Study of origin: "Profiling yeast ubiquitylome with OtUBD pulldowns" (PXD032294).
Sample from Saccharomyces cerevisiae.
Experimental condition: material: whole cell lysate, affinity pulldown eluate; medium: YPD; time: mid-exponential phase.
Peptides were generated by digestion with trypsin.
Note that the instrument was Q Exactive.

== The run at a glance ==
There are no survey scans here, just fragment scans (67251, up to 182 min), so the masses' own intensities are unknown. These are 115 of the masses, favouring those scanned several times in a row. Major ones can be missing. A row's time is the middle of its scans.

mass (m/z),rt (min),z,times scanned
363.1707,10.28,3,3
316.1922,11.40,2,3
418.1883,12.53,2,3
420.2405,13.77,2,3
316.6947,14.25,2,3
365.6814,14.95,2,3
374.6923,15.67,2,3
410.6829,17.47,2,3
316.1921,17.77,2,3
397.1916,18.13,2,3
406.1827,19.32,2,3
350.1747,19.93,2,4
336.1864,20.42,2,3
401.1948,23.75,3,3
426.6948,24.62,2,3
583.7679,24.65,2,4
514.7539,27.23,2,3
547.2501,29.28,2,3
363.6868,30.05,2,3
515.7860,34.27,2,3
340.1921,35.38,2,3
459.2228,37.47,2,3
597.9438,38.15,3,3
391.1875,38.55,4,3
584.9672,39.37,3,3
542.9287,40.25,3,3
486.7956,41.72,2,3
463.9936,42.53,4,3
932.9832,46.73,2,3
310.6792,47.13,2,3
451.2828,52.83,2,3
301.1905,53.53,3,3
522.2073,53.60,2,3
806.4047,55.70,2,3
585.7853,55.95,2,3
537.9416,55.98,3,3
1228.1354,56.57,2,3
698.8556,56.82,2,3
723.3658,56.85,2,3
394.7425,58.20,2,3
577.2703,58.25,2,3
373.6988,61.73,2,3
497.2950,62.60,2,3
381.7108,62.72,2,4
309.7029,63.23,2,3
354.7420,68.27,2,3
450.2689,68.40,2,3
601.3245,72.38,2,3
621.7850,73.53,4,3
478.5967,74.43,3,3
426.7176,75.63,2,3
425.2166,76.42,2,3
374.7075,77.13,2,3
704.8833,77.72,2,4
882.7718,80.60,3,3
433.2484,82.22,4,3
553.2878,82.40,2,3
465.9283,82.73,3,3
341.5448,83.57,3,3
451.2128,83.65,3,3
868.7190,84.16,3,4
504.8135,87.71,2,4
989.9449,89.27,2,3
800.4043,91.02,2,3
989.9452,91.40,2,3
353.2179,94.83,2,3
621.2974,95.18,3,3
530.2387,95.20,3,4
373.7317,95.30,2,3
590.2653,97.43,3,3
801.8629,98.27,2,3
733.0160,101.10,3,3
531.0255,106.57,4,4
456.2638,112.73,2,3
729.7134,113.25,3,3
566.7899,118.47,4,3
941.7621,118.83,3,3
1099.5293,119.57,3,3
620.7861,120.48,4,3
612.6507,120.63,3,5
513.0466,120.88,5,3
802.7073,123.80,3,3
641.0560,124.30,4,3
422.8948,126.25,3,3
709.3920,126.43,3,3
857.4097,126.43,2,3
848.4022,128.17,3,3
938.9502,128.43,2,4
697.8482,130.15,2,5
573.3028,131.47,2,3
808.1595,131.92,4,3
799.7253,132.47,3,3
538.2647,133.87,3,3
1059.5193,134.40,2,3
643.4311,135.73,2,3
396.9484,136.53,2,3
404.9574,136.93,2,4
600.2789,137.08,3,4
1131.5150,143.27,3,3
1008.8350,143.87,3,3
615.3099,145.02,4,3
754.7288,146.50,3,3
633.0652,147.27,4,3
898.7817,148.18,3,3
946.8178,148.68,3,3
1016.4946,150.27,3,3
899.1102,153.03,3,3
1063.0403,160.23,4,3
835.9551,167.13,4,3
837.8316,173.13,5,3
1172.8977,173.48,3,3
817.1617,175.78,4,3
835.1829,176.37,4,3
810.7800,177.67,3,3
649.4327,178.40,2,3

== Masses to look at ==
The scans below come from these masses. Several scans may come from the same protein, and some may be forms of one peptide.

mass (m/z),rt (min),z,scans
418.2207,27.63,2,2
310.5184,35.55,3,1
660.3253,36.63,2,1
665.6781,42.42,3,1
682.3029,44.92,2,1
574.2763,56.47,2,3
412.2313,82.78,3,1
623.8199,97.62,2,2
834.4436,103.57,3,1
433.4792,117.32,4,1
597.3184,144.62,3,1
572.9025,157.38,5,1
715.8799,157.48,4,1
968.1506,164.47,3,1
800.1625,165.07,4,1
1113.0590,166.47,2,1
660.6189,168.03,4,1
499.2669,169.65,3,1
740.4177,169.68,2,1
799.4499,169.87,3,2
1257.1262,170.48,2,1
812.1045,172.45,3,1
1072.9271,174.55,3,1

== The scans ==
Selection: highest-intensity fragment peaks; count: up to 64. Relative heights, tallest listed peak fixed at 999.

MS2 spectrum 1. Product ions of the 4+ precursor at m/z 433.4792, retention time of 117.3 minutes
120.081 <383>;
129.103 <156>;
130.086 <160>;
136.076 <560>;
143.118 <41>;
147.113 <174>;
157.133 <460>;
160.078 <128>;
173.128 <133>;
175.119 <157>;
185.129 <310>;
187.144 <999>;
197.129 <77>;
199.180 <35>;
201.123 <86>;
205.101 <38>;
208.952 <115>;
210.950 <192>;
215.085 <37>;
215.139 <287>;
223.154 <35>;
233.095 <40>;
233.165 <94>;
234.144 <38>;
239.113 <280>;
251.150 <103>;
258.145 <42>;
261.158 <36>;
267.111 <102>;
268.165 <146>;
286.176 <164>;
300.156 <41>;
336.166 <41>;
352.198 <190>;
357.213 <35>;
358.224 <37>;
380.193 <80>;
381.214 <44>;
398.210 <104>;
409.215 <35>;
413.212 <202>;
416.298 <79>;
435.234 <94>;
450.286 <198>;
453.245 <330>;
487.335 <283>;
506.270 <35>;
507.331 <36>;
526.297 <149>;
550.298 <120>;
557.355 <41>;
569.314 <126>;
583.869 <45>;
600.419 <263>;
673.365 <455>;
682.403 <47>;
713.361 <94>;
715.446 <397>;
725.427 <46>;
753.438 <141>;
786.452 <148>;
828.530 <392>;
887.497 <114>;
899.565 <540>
Assigned peaks: 147.11: y1, 413.21: y3, 526.30: y4, 673.37: y5, 786.45: y6, 887.50: y7, 239.11: b2, 352.20: b3, 453.25: b4, 550.30: b5, 713.36: b6, 129.10: y1-18, 130.09: y1-17, 258.15: y2-18, 435.23: b4-18, 380.19: internal-LHE, 120.08: F immonium, 136.08: Y immonium
Match: THITPYMTIFLHEK (0.99)
Source protein: Elongation factor 3A (YEF3, P16521)

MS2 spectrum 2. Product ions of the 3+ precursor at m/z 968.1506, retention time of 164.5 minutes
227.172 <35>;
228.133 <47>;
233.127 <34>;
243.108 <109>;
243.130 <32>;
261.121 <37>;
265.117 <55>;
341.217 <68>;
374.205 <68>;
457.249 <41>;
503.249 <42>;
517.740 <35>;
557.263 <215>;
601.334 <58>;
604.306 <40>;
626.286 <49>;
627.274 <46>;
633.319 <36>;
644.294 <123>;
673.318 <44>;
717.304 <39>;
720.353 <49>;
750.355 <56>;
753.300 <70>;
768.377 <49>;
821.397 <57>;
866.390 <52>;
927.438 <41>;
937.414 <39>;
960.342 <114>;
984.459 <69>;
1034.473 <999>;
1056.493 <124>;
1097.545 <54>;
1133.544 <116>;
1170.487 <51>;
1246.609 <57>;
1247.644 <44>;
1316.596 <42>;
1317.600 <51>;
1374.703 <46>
Assigned peaks: 503.25: y5, 604.31: y6, 753.30: y7, 866.39: y8, 937.41: y9, 1034.47: y10, 517.74: y10^2, 1133.54: y11, 1246.61: y12, 1374.70: y13, 243.11: b2, 557.26: b5, 644.29: b6, 927.44: b9, 1056.49: b10, 1316.60: b12, 626.29: b6-18, 627.27: b6-17, 228.13: internal-NL, 233.13: internal-PY-28, 261.12: internal-PY, 341.22: internal-IVQ, 374.21: internal-PYI, 601.33: internal-PYIVQ, 673.32: internal-PSVEPY, 1317.60: b12 13C
Match: NQSNLSPSVEPYIVQLVPAIC(mmts)TNAGNK (0.99)
Source protein: Elongation factor 3A (YEF3, P16521)

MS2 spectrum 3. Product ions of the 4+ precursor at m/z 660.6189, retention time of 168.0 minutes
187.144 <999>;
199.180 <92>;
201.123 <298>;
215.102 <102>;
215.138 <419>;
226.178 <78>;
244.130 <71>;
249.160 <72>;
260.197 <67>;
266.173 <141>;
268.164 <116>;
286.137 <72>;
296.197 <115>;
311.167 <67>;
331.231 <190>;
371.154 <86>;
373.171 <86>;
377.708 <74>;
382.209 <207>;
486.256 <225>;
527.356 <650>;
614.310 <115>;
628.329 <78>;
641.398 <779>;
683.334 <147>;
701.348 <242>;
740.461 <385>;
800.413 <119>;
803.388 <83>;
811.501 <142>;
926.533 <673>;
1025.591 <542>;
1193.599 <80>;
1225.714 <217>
Assigned peaks: 260.20: y2, 331.23: y3, 527.36: y5, 641.40: y6, 740.46: y7, 811.50: y8, 926.53: y9, 1025.59: y10, 1225.71: y12, 244.13: b2, 373.17: b3, 486.26: b4, 614.31: b5, 701.35: b6, 800.41: b7, 683.33: b6-18, 187.14: internal-TL-28, 201.12: internal-IS, 215.10: internal-VN(deam), 215.14: internal-TL, 268.16: internal-PVA, 286.14: internal-VN(deam)A, 382.21: internal-AVNP
Match: DKEIQSVASETLISIVN(deam)AVNPVAIK (0.99)
Source protein: Elongation factor 3A (YEF3, P16521)

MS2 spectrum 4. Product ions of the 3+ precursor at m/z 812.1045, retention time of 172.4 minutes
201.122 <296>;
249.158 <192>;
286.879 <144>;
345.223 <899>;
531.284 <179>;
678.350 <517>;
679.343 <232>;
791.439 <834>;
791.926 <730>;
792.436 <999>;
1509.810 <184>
Assigned peaks: 345.22: y3, 531.28: y5, 678.35: y6, 791.44: y7, 791.93: y14^2, 249.16: a2
Match: IYEFSVLPPEIQNLLFAN(deam)GIR (0.90)
Source protein: Activator of C kinase protein 1 (ACK1, Q07622)

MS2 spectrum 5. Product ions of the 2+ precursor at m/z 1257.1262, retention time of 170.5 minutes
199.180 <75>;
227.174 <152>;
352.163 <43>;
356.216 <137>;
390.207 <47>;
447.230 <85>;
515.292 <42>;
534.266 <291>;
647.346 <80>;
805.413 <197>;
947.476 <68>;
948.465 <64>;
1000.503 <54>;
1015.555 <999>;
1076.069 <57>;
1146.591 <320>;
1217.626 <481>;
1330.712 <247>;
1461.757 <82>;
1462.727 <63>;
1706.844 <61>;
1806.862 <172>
Assigned peaks: 390.21: y3, 447.23: y4, 534.27: y5, 647.35: y6, 805.41: y8, 1015.56: y10, 1146.59: y11, 1217.63: y12, 1330.71: y13, 1461.76: y14, 1806.86: y17, 227.17: b2, 356.22: b3, 199.18: a2, 352.16: internal-FGF
Match: LIEFGFTDEMIAMPISALSGGWK (0.99)
Source protein: Elongation factor 3A (YEF3, P16521)

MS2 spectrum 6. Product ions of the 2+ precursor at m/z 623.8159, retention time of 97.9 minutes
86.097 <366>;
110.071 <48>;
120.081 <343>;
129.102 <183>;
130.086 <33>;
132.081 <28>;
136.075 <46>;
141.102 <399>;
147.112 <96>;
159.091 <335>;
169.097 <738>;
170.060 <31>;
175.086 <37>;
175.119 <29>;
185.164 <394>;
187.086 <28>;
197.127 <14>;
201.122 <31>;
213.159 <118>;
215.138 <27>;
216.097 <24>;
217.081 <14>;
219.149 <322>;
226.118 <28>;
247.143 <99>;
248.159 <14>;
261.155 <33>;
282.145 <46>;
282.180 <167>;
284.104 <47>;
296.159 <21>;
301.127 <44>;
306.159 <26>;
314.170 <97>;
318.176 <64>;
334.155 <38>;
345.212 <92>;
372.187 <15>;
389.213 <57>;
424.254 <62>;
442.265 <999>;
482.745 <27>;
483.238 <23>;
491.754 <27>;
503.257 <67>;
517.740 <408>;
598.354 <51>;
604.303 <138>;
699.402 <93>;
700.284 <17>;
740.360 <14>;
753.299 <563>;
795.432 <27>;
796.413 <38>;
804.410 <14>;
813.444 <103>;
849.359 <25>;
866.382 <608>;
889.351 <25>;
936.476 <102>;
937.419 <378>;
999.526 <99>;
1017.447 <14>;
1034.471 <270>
Relative to scan 2, the neutral mass is about 1655.81 Da lighter. The peaks in common include scan 2's y5, y6, y7, y8, y9, y10 and y10^2.
Assigned peaks: 147.11: y1, 261.16: y2, 318.18: y3, 389.21: y4, 503.26: y5, 604.30: y6, 753.30: y7, 866.38: y8, 937.42: y9, 1034.47: y10, 517.74: y10^2, 213.16: b2, 129.10: y1-18, 130.09: y1-17, 372.19: y4-17, 849.36: y8-17, 1017.45: y10-17, 185.16: a2, 141.10: internal-PA-28, 169.10: internal-PA, 197.13: internal-VP, 216.10: internal-TN, 282.18: internal-PAI, 86.10: L/I immonium
Match: LVPAIC(mmts)TNAGNK (0.99)
Source protein: Elongation factor 3A (YEF3, P16521)

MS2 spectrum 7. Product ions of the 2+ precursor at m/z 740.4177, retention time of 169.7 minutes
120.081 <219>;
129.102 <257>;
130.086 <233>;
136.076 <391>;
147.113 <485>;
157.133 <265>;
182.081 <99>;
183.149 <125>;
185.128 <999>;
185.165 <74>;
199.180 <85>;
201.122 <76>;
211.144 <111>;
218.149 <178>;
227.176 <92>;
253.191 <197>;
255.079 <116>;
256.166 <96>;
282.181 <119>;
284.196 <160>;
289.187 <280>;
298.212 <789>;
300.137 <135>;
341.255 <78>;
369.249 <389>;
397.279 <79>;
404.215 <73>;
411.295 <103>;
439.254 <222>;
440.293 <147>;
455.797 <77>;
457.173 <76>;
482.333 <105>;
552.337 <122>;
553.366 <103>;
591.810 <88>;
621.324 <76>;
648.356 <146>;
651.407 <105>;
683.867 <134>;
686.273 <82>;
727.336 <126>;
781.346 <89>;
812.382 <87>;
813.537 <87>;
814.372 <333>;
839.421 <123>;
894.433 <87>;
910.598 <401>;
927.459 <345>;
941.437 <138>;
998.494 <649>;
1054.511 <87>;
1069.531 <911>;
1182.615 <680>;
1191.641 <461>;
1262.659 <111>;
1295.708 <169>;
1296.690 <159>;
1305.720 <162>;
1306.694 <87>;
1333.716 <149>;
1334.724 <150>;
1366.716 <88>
Assigned peaks: 147.11: y1, 218.15: y2, 289.19: y3, 727.34: y7, 814.37: y8, 927.46: y9, 998.49: y10, 1069.53: y11, 1182.62: y12, 591.81: y12^2, 1295.71: y13, 648.36: y13^2, 683.87: y14^2, 185.13: b2, 298.21: b3, 411.30: b4, 482.33: b5, 553.37: b6, 1191.64: b12, 1333.72: b14, 129.10: y1-18, 130.09: y1-17, 201.12: y2-17, 157.13: a2, 1305.72: a14, 199.18: internal-IL-28, 227.18: internal-IL, 256.17: internal-LAA, 369.25: internal-AILA, 1334.72: b14 13C
Match: IAILAAISAMVDAAK plus a sodium ion in place of a proton (+21.982 Da), site not determined (0.90)
Source protein: Elongation factor 3A (YEF3, P16521)

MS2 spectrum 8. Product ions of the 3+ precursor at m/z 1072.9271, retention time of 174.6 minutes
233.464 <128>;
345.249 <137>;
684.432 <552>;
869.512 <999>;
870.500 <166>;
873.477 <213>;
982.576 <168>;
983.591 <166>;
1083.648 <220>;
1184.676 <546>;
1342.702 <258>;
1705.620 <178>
Assigned peaks: 345.25: y3, 684.43: y6, 869.51: y8, 982.58: y9, 1083.65: y10, 1184.68: y11, 873.48: b8
Match: KPVSFSNILLGAC(mmts)LNLSEVTTLGQPLEVVK at M+1 (0.55)
Source protein: Citrate/oxoglutarate carrier protein (YHM2, Q04013), if the peptide is right

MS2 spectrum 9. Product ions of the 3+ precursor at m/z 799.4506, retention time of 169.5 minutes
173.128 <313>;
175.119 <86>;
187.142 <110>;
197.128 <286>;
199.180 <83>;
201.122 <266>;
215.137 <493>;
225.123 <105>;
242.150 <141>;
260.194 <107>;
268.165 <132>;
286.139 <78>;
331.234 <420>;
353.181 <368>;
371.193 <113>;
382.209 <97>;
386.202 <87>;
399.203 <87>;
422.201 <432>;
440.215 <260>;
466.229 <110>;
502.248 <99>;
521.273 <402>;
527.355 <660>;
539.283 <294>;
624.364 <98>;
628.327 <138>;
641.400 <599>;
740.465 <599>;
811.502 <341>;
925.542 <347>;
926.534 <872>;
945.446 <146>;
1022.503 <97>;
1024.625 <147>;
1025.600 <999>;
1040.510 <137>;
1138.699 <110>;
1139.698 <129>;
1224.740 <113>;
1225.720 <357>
Against scan 3, this peptide measures about 243.12 Da lighter. Recurring here: that scan's y3, y5, y6, y7, y8, y9, y10 and y12. Shifted by that mass: that scan's b5 to 371.19 (b3 here).
Assigned peaks: 260.19: y2, 331.23: y3, 527.36: y5, 641.40: y6, 740.47: y7, 811.50: y8, 926.53: y9, 1025.60: y10, 1138.70: y11, 1225.72: y12, 371.19: b3, 628.33: b6, 945.45: b9, 624.36: y6-17, 225.12: b2-18, 353.18: b3-18, 440.22: b4-18, 539.28: b5-18, 1040.51: b10-18, 215.14: a2, 173.13: internal-IS-28, 197.13: internal-PV, 201.12: internal-IS, 242.15: internal-IQ, 268.17: internal-PVA, 286.14: internal-VN(deam)A, 382.21: internal-AVNP, 386.20: internal-QSVA, 1139.70: y11 13C
Match: EIQSVASETLISIVN(deam)AVNPVAIK (0.98)
Source protein: Elongation factor 3A (YEF3, P16521)

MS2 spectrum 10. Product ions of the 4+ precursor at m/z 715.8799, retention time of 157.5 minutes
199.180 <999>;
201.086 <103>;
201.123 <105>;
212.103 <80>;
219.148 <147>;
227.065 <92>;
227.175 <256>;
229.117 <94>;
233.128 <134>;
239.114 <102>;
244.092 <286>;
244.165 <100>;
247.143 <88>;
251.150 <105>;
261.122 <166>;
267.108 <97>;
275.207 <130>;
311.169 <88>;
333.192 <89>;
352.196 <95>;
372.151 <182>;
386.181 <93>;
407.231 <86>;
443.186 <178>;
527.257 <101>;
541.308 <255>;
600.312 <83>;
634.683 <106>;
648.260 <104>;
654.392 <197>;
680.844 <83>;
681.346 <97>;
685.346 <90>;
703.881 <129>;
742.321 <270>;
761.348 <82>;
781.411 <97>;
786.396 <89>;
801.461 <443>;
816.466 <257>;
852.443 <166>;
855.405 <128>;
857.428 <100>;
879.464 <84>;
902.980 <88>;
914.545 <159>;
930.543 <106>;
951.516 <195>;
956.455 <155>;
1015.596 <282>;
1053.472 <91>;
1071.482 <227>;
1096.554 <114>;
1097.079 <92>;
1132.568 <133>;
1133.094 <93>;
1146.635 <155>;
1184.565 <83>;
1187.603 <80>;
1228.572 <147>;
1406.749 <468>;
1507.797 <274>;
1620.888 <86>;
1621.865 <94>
Assigned peaks: 275.21: y2, 541.31: y4, 654.39: y5, 801.46: y6, 914.55: y7, 1015.60: y8, 1146.64: y9, 1406.75: y11, 703.88: y11^2, 1507.80: y12, 1620.89: y13, 879.46: y14^2, 227.18: b2, 1187.60: y19-17^2, 199.18: a2, 201.12: internal-ID-28, 229.12: internal-ID, 233.13: internal-PY-28, 239.11: internal-TH, 244.09: internal-DQ, 251.15: internal-HI, 261.12: internal-PY, 267.11: internal-HE, 352.20: internal-THI, 372.15: internal-DQQ, 386.18: internal-QAW, 443.19: internal-DQQA, 527.26: internal-FLHE
Match: IIDQQAWFTHITPYMTIFLHEKK (0.99)
Source protein: Elongation factor 3A (YEF3, P16521)

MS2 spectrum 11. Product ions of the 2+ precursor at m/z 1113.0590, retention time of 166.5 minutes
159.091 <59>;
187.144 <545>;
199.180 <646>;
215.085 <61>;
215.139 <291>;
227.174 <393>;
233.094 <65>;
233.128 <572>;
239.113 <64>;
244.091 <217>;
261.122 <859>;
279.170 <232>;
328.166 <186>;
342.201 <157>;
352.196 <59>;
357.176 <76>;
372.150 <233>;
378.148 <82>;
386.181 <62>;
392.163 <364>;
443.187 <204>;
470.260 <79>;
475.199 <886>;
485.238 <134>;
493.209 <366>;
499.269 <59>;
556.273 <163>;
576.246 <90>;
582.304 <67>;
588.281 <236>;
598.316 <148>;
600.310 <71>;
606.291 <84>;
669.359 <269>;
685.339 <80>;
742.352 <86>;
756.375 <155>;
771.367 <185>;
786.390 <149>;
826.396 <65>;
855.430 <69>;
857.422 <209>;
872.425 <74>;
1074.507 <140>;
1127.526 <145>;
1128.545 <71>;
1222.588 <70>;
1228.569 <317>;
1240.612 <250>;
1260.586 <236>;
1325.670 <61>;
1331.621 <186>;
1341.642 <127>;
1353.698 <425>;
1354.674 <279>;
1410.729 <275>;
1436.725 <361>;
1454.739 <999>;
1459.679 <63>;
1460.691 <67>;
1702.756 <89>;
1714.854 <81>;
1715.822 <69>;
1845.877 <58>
Relative to scan 10, the neutral mass is about 635.39 Da lighter. The peaks in common include that scan's b2. Moved by the same mass: scan 10's y11 to 771.37 (y6 here), y12 to 872.43 (y7 here).
Assigned peaks: 279.17: y2, 771.37: y6, 872.43: y7, 227.17: b2, 342.20: b3, 470.26: b4, 598.32: b5, 669.36: b6, 855.43: b7, 1240.61: b10, 1353.70: b11, 1454.74: b12, 1714.85: b14, 1845.88: b15, 1222.59: b10-18, 1436.73: b12-18, 199.18: a2, 352.20: internal-THI, 357.18: internal-IDQ, 372.15: internal-DQQ, 386.18: internal-QAW, 392.16: internal-PYM, 443.19: internal-DQQA, 485.24: internal-IDQQ, 493.21: internal-TPYM, 606.29: internal-PYMTI, 159.09: W immonium
Match: IIDQQAWFTHITPYMTIF (0.99)
Source protein: Elongation factor 3A (YEF3, P16521)

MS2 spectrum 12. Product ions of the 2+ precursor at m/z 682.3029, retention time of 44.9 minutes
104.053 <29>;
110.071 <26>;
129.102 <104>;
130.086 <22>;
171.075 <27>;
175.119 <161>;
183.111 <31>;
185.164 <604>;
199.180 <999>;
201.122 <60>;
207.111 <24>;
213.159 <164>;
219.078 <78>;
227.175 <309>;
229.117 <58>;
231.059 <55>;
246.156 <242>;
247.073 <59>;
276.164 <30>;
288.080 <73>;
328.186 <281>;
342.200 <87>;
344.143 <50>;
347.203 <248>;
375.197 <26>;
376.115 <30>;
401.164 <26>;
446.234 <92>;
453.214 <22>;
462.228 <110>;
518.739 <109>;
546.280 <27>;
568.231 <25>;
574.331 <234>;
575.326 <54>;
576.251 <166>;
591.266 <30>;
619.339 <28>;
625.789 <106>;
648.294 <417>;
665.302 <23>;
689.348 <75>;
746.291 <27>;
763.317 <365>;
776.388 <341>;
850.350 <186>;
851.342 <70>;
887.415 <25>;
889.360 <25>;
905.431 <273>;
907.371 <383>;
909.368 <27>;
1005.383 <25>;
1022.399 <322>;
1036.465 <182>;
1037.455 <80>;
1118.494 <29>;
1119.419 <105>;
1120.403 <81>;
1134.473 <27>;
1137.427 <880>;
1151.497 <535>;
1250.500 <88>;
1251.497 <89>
Assigned peaks: 175.12: y1, 276.16: y2, 347.20: y3, 462.23: y4, 591.27: y5, 648.29: y6, 763.32: y7, 850.35: y8, 907.37: y9, 1022.40: y10, 1137.43: y11, 1250.50: y12, 227.18: b2, 342.20: b3, 746.29: y7-17, 889.36: y9-18, 1005.38: y10-17, 1119.42: y11-18, 1120.40: y11-17, 199.18: a2, 201.12: internal-LD-28, 229.12: internal-LD, 231.06: internal-DD, 288.08: internal-DDG, 344.14: internal-LDD, 401.16: internal-LDDG, 1251.50: y12 13C
Match: ILDDGSN(deam)GEDATR (0.99)
Source protein: Essential nuclear protein 1 (ENP1, P38333)

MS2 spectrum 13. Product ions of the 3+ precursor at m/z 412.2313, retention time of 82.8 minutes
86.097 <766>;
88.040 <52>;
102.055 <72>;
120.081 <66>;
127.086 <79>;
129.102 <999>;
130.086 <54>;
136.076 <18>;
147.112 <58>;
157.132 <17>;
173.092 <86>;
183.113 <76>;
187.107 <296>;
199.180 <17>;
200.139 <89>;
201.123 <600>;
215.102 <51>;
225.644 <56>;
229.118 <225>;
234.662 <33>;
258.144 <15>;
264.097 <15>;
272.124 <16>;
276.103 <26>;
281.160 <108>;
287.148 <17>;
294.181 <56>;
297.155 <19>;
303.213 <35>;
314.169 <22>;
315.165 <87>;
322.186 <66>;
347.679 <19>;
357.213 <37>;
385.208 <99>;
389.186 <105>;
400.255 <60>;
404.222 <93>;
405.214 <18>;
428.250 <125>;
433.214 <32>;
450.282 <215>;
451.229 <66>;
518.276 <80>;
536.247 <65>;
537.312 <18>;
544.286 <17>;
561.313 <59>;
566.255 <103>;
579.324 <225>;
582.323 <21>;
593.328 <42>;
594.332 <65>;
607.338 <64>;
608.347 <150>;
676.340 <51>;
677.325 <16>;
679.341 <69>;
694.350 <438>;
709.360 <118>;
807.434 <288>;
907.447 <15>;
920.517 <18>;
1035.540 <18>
Assigned peaks: 147.11: y1, 303.21: y2, 450.28: y3, 225.64: y3^2, 579.32: y4, 694.35: y5, 347.68: y5^2, 807.43: y6, 404.22: y6^2, 920.52: y7, 1035.54: y8, 518.28: y8^2, 582.32: y9^2, 200.14: b2, 315.17: b3, 428.25: b4, 129.10: y1-18, 130.09: y1-17, 561.31: y4-18, 281.16: y4-18^2, 676.34: y5-18, 677.33: y5-17, 183.11: b2-17, 297.16: b3-18, 400.26: a4, 201.12: internal-DI-28, 229.12: internal-DI, 357.21: internal-KDI, 86.10: L/I immonium, 88.04: D immonium, 102.06: E immonium, 120.08: F immonium
Match: AKDILDEFRK (0.99)
Source protein: Elongation factor 3A (YEF3, P16521)

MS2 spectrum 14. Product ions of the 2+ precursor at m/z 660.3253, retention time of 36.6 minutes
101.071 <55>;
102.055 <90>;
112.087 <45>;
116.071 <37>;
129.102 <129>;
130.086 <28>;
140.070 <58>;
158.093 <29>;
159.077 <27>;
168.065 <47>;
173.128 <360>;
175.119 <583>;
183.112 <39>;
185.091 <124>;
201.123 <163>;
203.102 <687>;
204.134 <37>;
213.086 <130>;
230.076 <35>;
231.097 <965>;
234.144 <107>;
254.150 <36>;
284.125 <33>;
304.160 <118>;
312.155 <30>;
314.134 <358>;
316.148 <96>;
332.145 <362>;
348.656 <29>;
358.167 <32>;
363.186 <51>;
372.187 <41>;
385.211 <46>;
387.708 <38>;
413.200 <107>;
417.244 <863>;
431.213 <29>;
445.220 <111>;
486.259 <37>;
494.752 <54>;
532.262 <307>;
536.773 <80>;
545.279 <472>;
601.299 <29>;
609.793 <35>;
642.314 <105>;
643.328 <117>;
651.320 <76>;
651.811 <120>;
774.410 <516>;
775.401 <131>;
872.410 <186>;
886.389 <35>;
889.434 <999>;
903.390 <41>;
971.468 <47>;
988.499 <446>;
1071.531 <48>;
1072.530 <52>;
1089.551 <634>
Assigned peaks: 175.12: y1, 304.16: y2, 417.24: y3, 774.41: y6, 387.71: y6^2, 889.43: y7, 445.22: y7^2, 988.50: y8, 494.75: y8^2, 1089.55: y9, 545.28: y9^2, 609.79: y10^2, 231.10: b2, 332.15: b3, 431.21: b4, 158.09: y1-17, 872.41: y7-17, 971.47: y8-17, 1071.53: y9-18, 1072.53: y9-17, 213.09: b2-18, 314.13: b3-18, 413.20: b4-18, 203.10: a2, 651.32: parent-18^2, 651.81: parent-17^2, 173.13: internal-TV-28, 183.11: internal-TV-18, 201.12: internal-TV, 230.08: internal-DN, 316.15: internal-TVD, 102.06: E immonium, 112.09: R-17 immonium
Match: TETVDNKDIER (0.99)
Source protein: Elongation factor 3A (YEF3, P16521) (or a close relative)

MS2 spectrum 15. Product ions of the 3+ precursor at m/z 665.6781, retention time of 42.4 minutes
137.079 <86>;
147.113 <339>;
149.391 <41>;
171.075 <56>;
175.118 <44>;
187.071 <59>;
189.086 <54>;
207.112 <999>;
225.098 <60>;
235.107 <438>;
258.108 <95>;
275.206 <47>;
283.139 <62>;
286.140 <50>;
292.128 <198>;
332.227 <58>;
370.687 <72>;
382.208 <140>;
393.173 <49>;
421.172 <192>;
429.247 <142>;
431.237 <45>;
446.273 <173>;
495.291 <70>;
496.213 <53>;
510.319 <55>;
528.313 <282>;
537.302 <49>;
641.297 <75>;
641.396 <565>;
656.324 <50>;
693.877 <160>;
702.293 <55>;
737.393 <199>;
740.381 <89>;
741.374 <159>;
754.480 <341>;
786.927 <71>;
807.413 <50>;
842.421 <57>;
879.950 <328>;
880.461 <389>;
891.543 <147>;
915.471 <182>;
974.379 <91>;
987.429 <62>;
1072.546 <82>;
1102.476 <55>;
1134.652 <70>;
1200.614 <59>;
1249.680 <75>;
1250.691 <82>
Assigned peaks: no assignments
Match: none found

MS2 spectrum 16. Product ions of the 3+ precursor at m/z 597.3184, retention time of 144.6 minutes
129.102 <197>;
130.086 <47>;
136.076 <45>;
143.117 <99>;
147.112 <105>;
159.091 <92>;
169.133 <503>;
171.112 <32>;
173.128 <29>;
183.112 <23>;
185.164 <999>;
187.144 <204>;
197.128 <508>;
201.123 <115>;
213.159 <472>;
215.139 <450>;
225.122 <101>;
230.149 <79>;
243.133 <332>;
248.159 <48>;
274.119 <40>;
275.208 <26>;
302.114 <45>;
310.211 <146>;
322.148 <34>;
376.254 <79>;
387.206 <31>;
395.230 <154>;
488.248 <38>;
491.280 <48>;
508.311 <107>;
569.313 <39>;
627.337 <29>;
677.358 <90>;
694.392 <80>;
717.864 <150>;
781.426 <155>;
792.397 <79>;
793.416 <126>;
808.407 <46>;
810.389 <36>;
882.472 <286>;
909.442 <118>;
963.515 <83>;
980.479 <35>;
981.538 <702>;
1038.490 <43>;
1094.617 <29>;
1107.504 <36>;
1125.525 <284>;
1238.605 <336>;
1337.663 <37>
Assigned peaks: 147.11: y1, 275.21: y2, 376.25: y3, 491.28: y4, 677.36: y5, 808.41: y6, 909.44: y7, 1038.49: y8, 1125.53: y9, 1238.61: y10, 1337.66: y11, 717.86: y12^2, 243.13: b2, 129.10: y1-18, 130.09: y1-17, 1107.50: y9-18, 225.12: b2-18, 215.14: a2, 310.21: internal-IPV, 159.09: W immonium
Match: ELIPVLSETMWDTKK (0.99)
Source protein: Elongation factor 3A (YEF3, P16521)

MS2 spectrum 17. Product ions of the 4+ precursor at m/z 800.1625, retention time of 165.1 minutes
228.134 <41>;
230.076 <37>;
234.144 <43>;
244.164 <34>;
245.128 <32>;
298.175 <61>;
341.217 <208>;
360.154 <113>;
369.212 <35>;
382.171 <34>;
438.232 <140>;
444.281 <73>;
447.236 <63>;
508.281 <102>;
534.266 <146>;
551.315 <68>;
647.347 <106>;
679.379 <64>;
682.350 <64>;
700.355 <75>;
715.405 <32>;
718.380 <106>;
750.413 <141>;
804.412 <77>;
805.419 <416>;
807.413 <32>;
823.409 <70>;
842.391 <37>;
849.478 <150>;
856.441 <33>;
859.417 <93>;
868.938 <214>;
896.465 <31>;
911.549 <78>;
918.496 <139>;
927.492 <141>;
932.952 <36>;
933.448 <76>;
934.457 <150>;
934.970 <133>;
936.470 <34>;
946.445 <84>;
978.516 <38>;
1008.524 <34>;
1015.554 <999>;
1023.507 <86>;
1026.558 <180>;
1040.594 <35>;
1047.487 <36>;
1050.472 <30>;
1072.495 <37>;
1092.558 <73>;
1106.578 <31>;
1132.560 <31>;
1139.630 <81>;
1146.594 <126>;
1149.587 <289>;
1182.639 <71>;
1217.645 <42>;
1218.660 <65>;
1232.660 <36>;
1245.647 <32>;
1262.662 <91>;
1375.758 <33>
Compared with scan 5, this peptide measures about 684.38 Da heavier. The peaks in common include scan 5's y4, y5, y6, y8, y10, y11 and y12. Shifted by that mass: that scan's b2 to 911.55 (b8 here), b3 to 1040.59 (b9 here).
Assigned peaks: 447.24: y4, 534.27: y5, 647.35: y6, 718.38: y7, 805.42: y8, 918.50: y9, 1015.55: y10, 508.28: y10^2, 1146.59: y11, 1217.65: y12, 911.55: b8, 1040.59: b9, 804.41: b14^2, 868.94: b15^2, 934.46: b16^2, 298.18: internal-PIS, 369.21: internal-PISA
Match: EAIKDKLIEFGFTDEMIAMPISALSGGWK (0.99)
Source protein: Elongation factor 3A (YEF3, P16521)

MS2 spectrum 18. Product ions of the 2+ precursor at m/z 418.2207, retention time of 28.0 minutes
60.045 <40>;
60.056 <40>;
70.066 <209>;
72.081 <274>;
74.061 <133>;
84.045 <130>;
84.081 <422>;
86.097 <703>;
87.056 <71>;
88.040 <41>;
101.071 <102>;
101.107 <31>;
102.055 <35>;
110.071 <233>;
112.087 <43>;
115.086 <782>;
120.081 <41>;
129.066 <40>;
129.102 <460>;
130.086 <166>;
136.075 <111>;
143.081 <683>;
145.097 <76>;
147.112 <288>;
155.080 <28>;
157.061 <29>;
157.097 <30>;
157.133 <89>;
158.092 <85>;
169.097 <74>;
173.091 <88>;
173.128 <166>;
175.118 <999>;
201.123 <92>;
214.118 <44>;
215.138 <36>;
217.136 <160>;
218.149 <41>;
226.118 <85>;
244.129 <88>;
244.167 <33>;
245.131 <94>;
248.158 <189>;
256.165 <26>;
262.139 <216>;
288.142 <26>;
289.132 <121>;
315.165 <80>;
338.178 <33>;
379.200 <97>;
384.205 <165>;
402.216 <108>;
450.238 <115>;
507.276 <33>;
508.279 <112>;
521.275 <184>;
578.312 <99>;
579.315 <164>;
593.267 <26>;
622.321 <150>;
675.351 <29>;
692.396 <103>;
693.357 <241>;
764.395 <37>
Assigned peaks: 147.11: y1, 248.16: y2, 379.20: y3, 450.24: y4, 521.28: y5, 622.32: y6, 693.36: y7, 764.40: y8, 143.08: b2, 214.12: b3, 315.17: b4, 129.10: y1-18, 130.09: y1-17, 675.35: y7-18, 338.18: y7-18^2, 115.09: a2, 226.12: internal-AAT-18, 244.13: internal-AAT, 74.06: T immonium, 84.08: K-17 immonium, 101.11: K immonium
Match: AAATAAMTK (0.99)
Source protein: Elongation factor 3A (YEF3, P16521)

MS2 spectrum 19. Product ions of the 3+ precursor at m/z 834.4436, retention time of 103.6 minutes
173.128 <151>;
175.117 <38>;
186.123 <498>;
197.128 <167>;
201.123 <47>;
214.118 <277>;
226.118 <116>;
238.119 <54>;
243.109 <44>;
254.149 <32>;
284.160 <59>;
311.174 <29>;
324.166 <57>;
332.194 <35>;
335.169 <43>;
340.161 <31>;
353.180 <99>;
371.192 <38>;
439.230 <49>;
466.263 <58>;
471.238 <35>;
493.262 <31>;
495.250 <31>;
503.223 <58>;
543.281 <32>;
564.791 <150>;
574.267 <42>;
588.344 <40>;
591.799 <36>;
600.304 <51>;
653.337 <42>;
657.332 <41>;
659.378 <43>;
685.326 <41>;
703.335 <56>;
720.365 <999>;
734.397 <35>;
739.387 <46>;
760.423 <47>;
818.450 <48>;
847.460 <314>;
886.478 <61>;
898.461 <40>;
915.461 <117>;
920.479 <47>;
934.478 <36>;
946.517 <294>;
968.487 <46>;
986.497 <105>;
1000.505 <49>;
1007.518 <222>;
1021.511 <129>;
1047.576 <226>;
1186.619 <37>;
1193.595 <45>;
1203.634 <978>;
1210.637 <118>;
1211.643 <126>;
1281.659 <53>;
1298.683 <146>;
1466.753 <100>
Assigned peaks: 332.19: y3, 495.25: y4, 720.37: y6, 920.48: y8, 1007.52: y9, 1203.63: y11, 734.40: y20^3, 214.12: b2, 543.28: b5, 886.48: b8, 1000.51: b9, 564.79: b10^2, 600.30: b11^2, 1298.68: b12, 201.12: y2-17, 703.34: y6-17, 1186.62: y11-17, 591.80: b11-17^2, 1281.66: b12-17, 739.39: b14-17^2, 186.12: a2, 197.13: internal-PV, 226.12: internal-PQ, 243.11: internal-NQ, 284.16: internal-PVS, 371.19: internal-PVSS, 503.22: internal-PQYN, 657.33: internal-PVFNQA
Match: NVSNKPVFNQAVPVSSIPQYNAK (0.99)
Source protein: ATF/CREB activator 2 (CST6, P40535)

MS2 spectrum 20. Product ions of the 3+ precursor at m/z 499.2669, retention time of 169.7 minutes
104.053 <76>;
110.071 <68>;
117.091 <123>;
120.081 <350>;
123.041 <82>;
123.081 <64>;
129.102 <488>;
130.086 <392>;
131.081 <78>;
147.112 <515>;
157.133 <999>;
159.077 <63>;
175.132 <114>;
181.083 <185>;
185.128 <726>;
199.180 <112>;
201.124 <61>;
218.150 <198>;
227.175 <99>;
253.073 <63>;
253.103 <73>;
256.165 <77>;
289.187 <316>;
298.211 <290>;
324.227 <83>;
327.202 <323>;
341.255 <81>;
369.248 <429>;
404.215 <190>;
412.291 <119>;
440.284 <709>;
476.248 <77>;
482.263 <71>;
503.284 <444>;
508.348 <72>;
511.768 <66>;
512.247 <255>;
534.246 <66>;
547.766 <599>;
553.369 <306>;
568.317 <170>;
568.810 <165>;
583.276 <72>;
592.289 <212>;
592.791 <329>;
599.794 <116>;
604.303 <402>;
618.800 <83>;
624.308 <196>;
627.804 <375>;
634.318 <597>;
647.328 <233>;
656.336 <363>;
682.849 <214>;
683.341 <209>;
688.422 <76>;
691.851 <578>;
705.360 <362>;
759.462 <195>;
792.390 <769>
Assigned peaks: no assignments
Match: no reliable match

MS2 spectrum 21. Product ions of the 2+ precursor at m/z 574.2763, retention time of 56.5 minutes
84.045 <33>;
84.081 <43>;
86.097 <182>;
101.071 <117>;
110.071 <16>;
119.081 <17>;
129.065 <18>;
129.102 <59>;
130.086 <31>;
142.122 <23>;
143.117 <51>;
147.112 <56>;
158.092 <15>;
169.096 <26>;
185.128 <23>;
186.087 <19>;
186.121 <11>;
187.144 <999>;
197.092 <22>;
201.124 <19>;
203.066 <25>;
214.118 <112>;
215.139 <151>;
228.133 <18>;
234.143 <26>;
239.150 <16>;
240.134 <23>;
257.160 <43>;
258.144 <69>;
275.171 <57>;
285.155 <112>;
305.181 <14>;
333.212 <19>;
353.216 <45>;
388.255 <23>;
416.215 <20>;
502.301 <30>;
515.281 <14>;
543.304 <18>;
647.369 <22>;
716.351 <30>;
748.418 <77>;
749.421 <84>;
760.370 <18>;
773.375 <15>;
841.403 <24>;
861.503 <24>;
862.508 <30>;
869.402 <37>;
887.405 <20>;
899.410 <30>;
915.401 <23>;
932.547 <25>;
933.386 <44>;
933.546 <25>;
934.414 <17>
Assigned peaks: 147.11: y1, 234.14: y2, 215.14: b2, 129.10: y1-18, 130.09: y1-17, 915.40: y8-18, 187.14: a2, 201.12: internal-LS, 240.13: internal-LSG-18, 258.14: internal-LSG, 84.08: K-17 immonium, 86.10: L/I immonium
Match: TLSGFMNYSK (0.90)
Source protein: 1,3-beta-glucan synthase component FKS3 (FKS3, Q04952)

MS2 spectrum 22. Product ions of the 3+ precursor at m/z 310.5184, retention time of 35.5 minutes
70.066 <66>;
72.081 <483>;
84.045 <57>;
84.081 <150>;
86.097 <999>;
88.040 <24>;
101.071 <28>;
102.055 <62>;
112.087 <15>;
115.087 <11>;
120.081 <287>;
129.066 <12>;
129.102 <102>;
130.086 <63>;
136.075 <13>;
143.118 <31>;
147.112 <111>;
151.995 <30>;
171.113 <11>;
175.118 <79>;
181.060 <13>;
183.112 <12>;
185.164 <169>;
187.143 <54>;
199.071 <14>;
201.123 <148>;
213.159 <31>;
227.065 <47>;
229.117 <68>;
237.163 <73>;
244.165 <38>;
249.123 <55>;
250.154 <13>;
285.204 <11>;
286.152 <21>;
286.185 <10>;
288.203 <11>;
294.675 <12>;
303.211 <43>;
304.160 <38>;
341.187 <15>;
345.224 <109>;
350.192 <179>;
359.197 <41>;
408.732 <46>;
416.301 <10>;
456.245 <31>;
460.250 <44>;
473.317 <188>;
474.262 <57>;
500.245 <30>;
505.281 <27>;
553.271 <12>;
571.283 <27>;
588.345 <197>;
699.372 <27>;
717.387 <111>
Assigned peaks: 147.11: y1, 303.21: y2, 416.30: y3, 473.32: y4, 237.16: y4^2, 588.35: y5, 294.68: y5^2, 717.39: y6, 359.20: y6^2, 408.73: y7^2, 213.16: b2, 129.10: y1-18, 130.09: y1-17, 285.20: y2-18, 286.19: y2-17, 699.37: y6-18, 350.19: y6-18^2, 185.16: a2, 143.12: internal-GI-28, 171.11: internal-GI, 201.12: internal-VE-28, 229.12: internal-VE, 72.08: V immonium, 84.05: E-18 immonium, 84.08: K-17 immonium, 86.10: L/I immonium, 88.04: D immonium, 102.06: E immonium, 112.09: R-17 immonium
Match: LVEDGIRK (0.99)
Source protein: Citrate/oxoglutarate carrier protein (YHM2, Q04013)

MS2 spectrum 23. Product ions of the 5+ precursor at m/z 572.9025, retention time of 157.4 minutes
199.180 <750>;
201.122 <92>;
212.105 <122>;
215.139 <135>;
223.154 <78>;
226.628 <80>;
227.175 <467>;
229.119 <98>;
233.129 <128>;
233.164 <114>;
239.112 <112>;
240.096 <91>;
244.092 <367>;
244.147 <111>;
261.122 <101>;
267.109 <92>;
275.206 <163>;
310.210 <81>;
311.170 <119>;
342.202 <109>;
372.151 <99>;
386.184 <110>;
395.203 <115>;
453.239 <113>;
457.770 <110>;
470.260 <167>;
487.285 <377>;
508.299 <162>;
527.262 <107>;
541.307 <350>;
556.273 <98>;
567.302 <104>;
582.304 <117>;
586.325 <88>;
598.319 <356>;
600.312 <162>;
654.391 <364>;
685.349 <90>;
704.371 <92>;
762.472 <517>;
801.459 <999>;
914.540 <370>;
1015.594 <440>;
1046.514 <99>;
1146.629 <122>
The same neutral mass as scan 10, in a different charge state and at about the same time. Recurring here: scan 10's b2, y2, y4, y5, y6, y7, y8 and y9.
Assigned peaks: 275.21: y2, 541.31: y4, 654.39: y5, 801.46: y6, 914.54: y7, 457.77: y7^2, 1015.59: y8, 508.30: y8^2, 1146.63: y9, 227.18: b2, 342.20: b3, 470.26: b4, 598.32: b5, 199.18: a2, 201.12: internal-ID-28, 215.14: internal-IT, 229.12: internal-ID, 233.13: internal-PY-28, 239.11: internal-TH, 244.09: internal-DQ, 261.12: internal-PY, 267.11: internal-HE, 372.15: internal-DQQ, 386.18: internal-QAW, 395.20: internal-HEK, 527.26: internal-FLHE
Match: IIDQQAWFTHITPYMTIFLHEKK (0.99)
Source protein: Elongation factor 3A (YEF3, P16521)

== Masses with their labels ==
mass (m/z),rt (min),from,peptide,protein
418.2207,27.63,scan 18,AAATAAMTK,YEF3
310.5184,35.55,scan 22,LVEDGIRK,YHM2
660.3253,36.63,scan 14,TETVDNKDIER,YEF3 (or a close relative)
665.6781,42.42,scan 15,unknown,-
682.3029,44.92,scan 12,ILDDGSN(deam)GEDATR,ENP1
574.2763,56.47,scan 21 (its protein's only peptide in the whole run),TLSGFMNYSK,FKS3 (rests on one peptide)
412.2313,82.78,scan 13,AKDILDEFRK,YEF3
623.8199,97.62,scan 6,LVPAIC(mmts)TNAGNK,YEF3
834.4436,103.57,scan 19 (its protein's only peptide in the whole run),NVSNKPVFNQAVPVSSIPQYNAK,CST6 (rests on one peptide)
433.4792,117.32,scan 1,THITPYMTIFLHEK,YEF3
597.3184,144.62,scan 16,ELIPVLSETMWDTKK,YEF3
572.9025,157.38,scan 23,IIDQQAWFTHITPYMTIFLHEKK,YEF3
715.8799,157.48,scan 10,IIDQQAWFTHITPYMTIFLHEKK,YEF3
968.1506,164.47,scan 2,NQSNLSPSVEPYIVQLVPAIC(mmts)TNAGNK,YEF3
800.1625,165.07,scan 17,EAIKDKLIEFGFTDEMIAMPISALSGGWK,YEF3
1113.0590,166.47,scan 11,IIDQQAWFTHITPYMTIF,YEF3
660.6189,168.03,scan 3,DKEIQSVASETLISIVN(deam)AVNPVAIK,YEF3
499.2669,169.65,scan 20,unknown,-
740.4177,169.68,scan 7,IAILAAISAMVDAAK with a sodium ion in place of a proton (+21.982 Da); the site is not settled,YEF3
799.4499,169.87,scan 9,EIQSVASETLISIVN(deam)AVNPVAIK,YEF3
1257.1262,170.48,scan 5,LIEFGFTDEMIAMPISALSGGWK,YEF3
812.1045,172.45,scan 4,IYEFSVLPPEIQNLLFAN(deam)GIR,ACK1
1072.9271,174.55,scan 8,KPVSFSNILLGAC(mmts)LNLSEVTTLGQPLEVVK at M+1 (uncertain),"YHM2, if the peptide is right"

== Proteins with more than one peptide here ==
- Scans 1, 2, 3, 5, 6, 7, 9, 10, 11, 13, 14, 16, 17, 18 and 23: 14 peptides of Elongation factor 3A (YEF3, P16521). These scans cover residues 76-127, 147-161, 170-184, 188-196, 198-208, 377-409 and 521-549 of its 1044 residues. 1 of the peptides could also come from a close relative.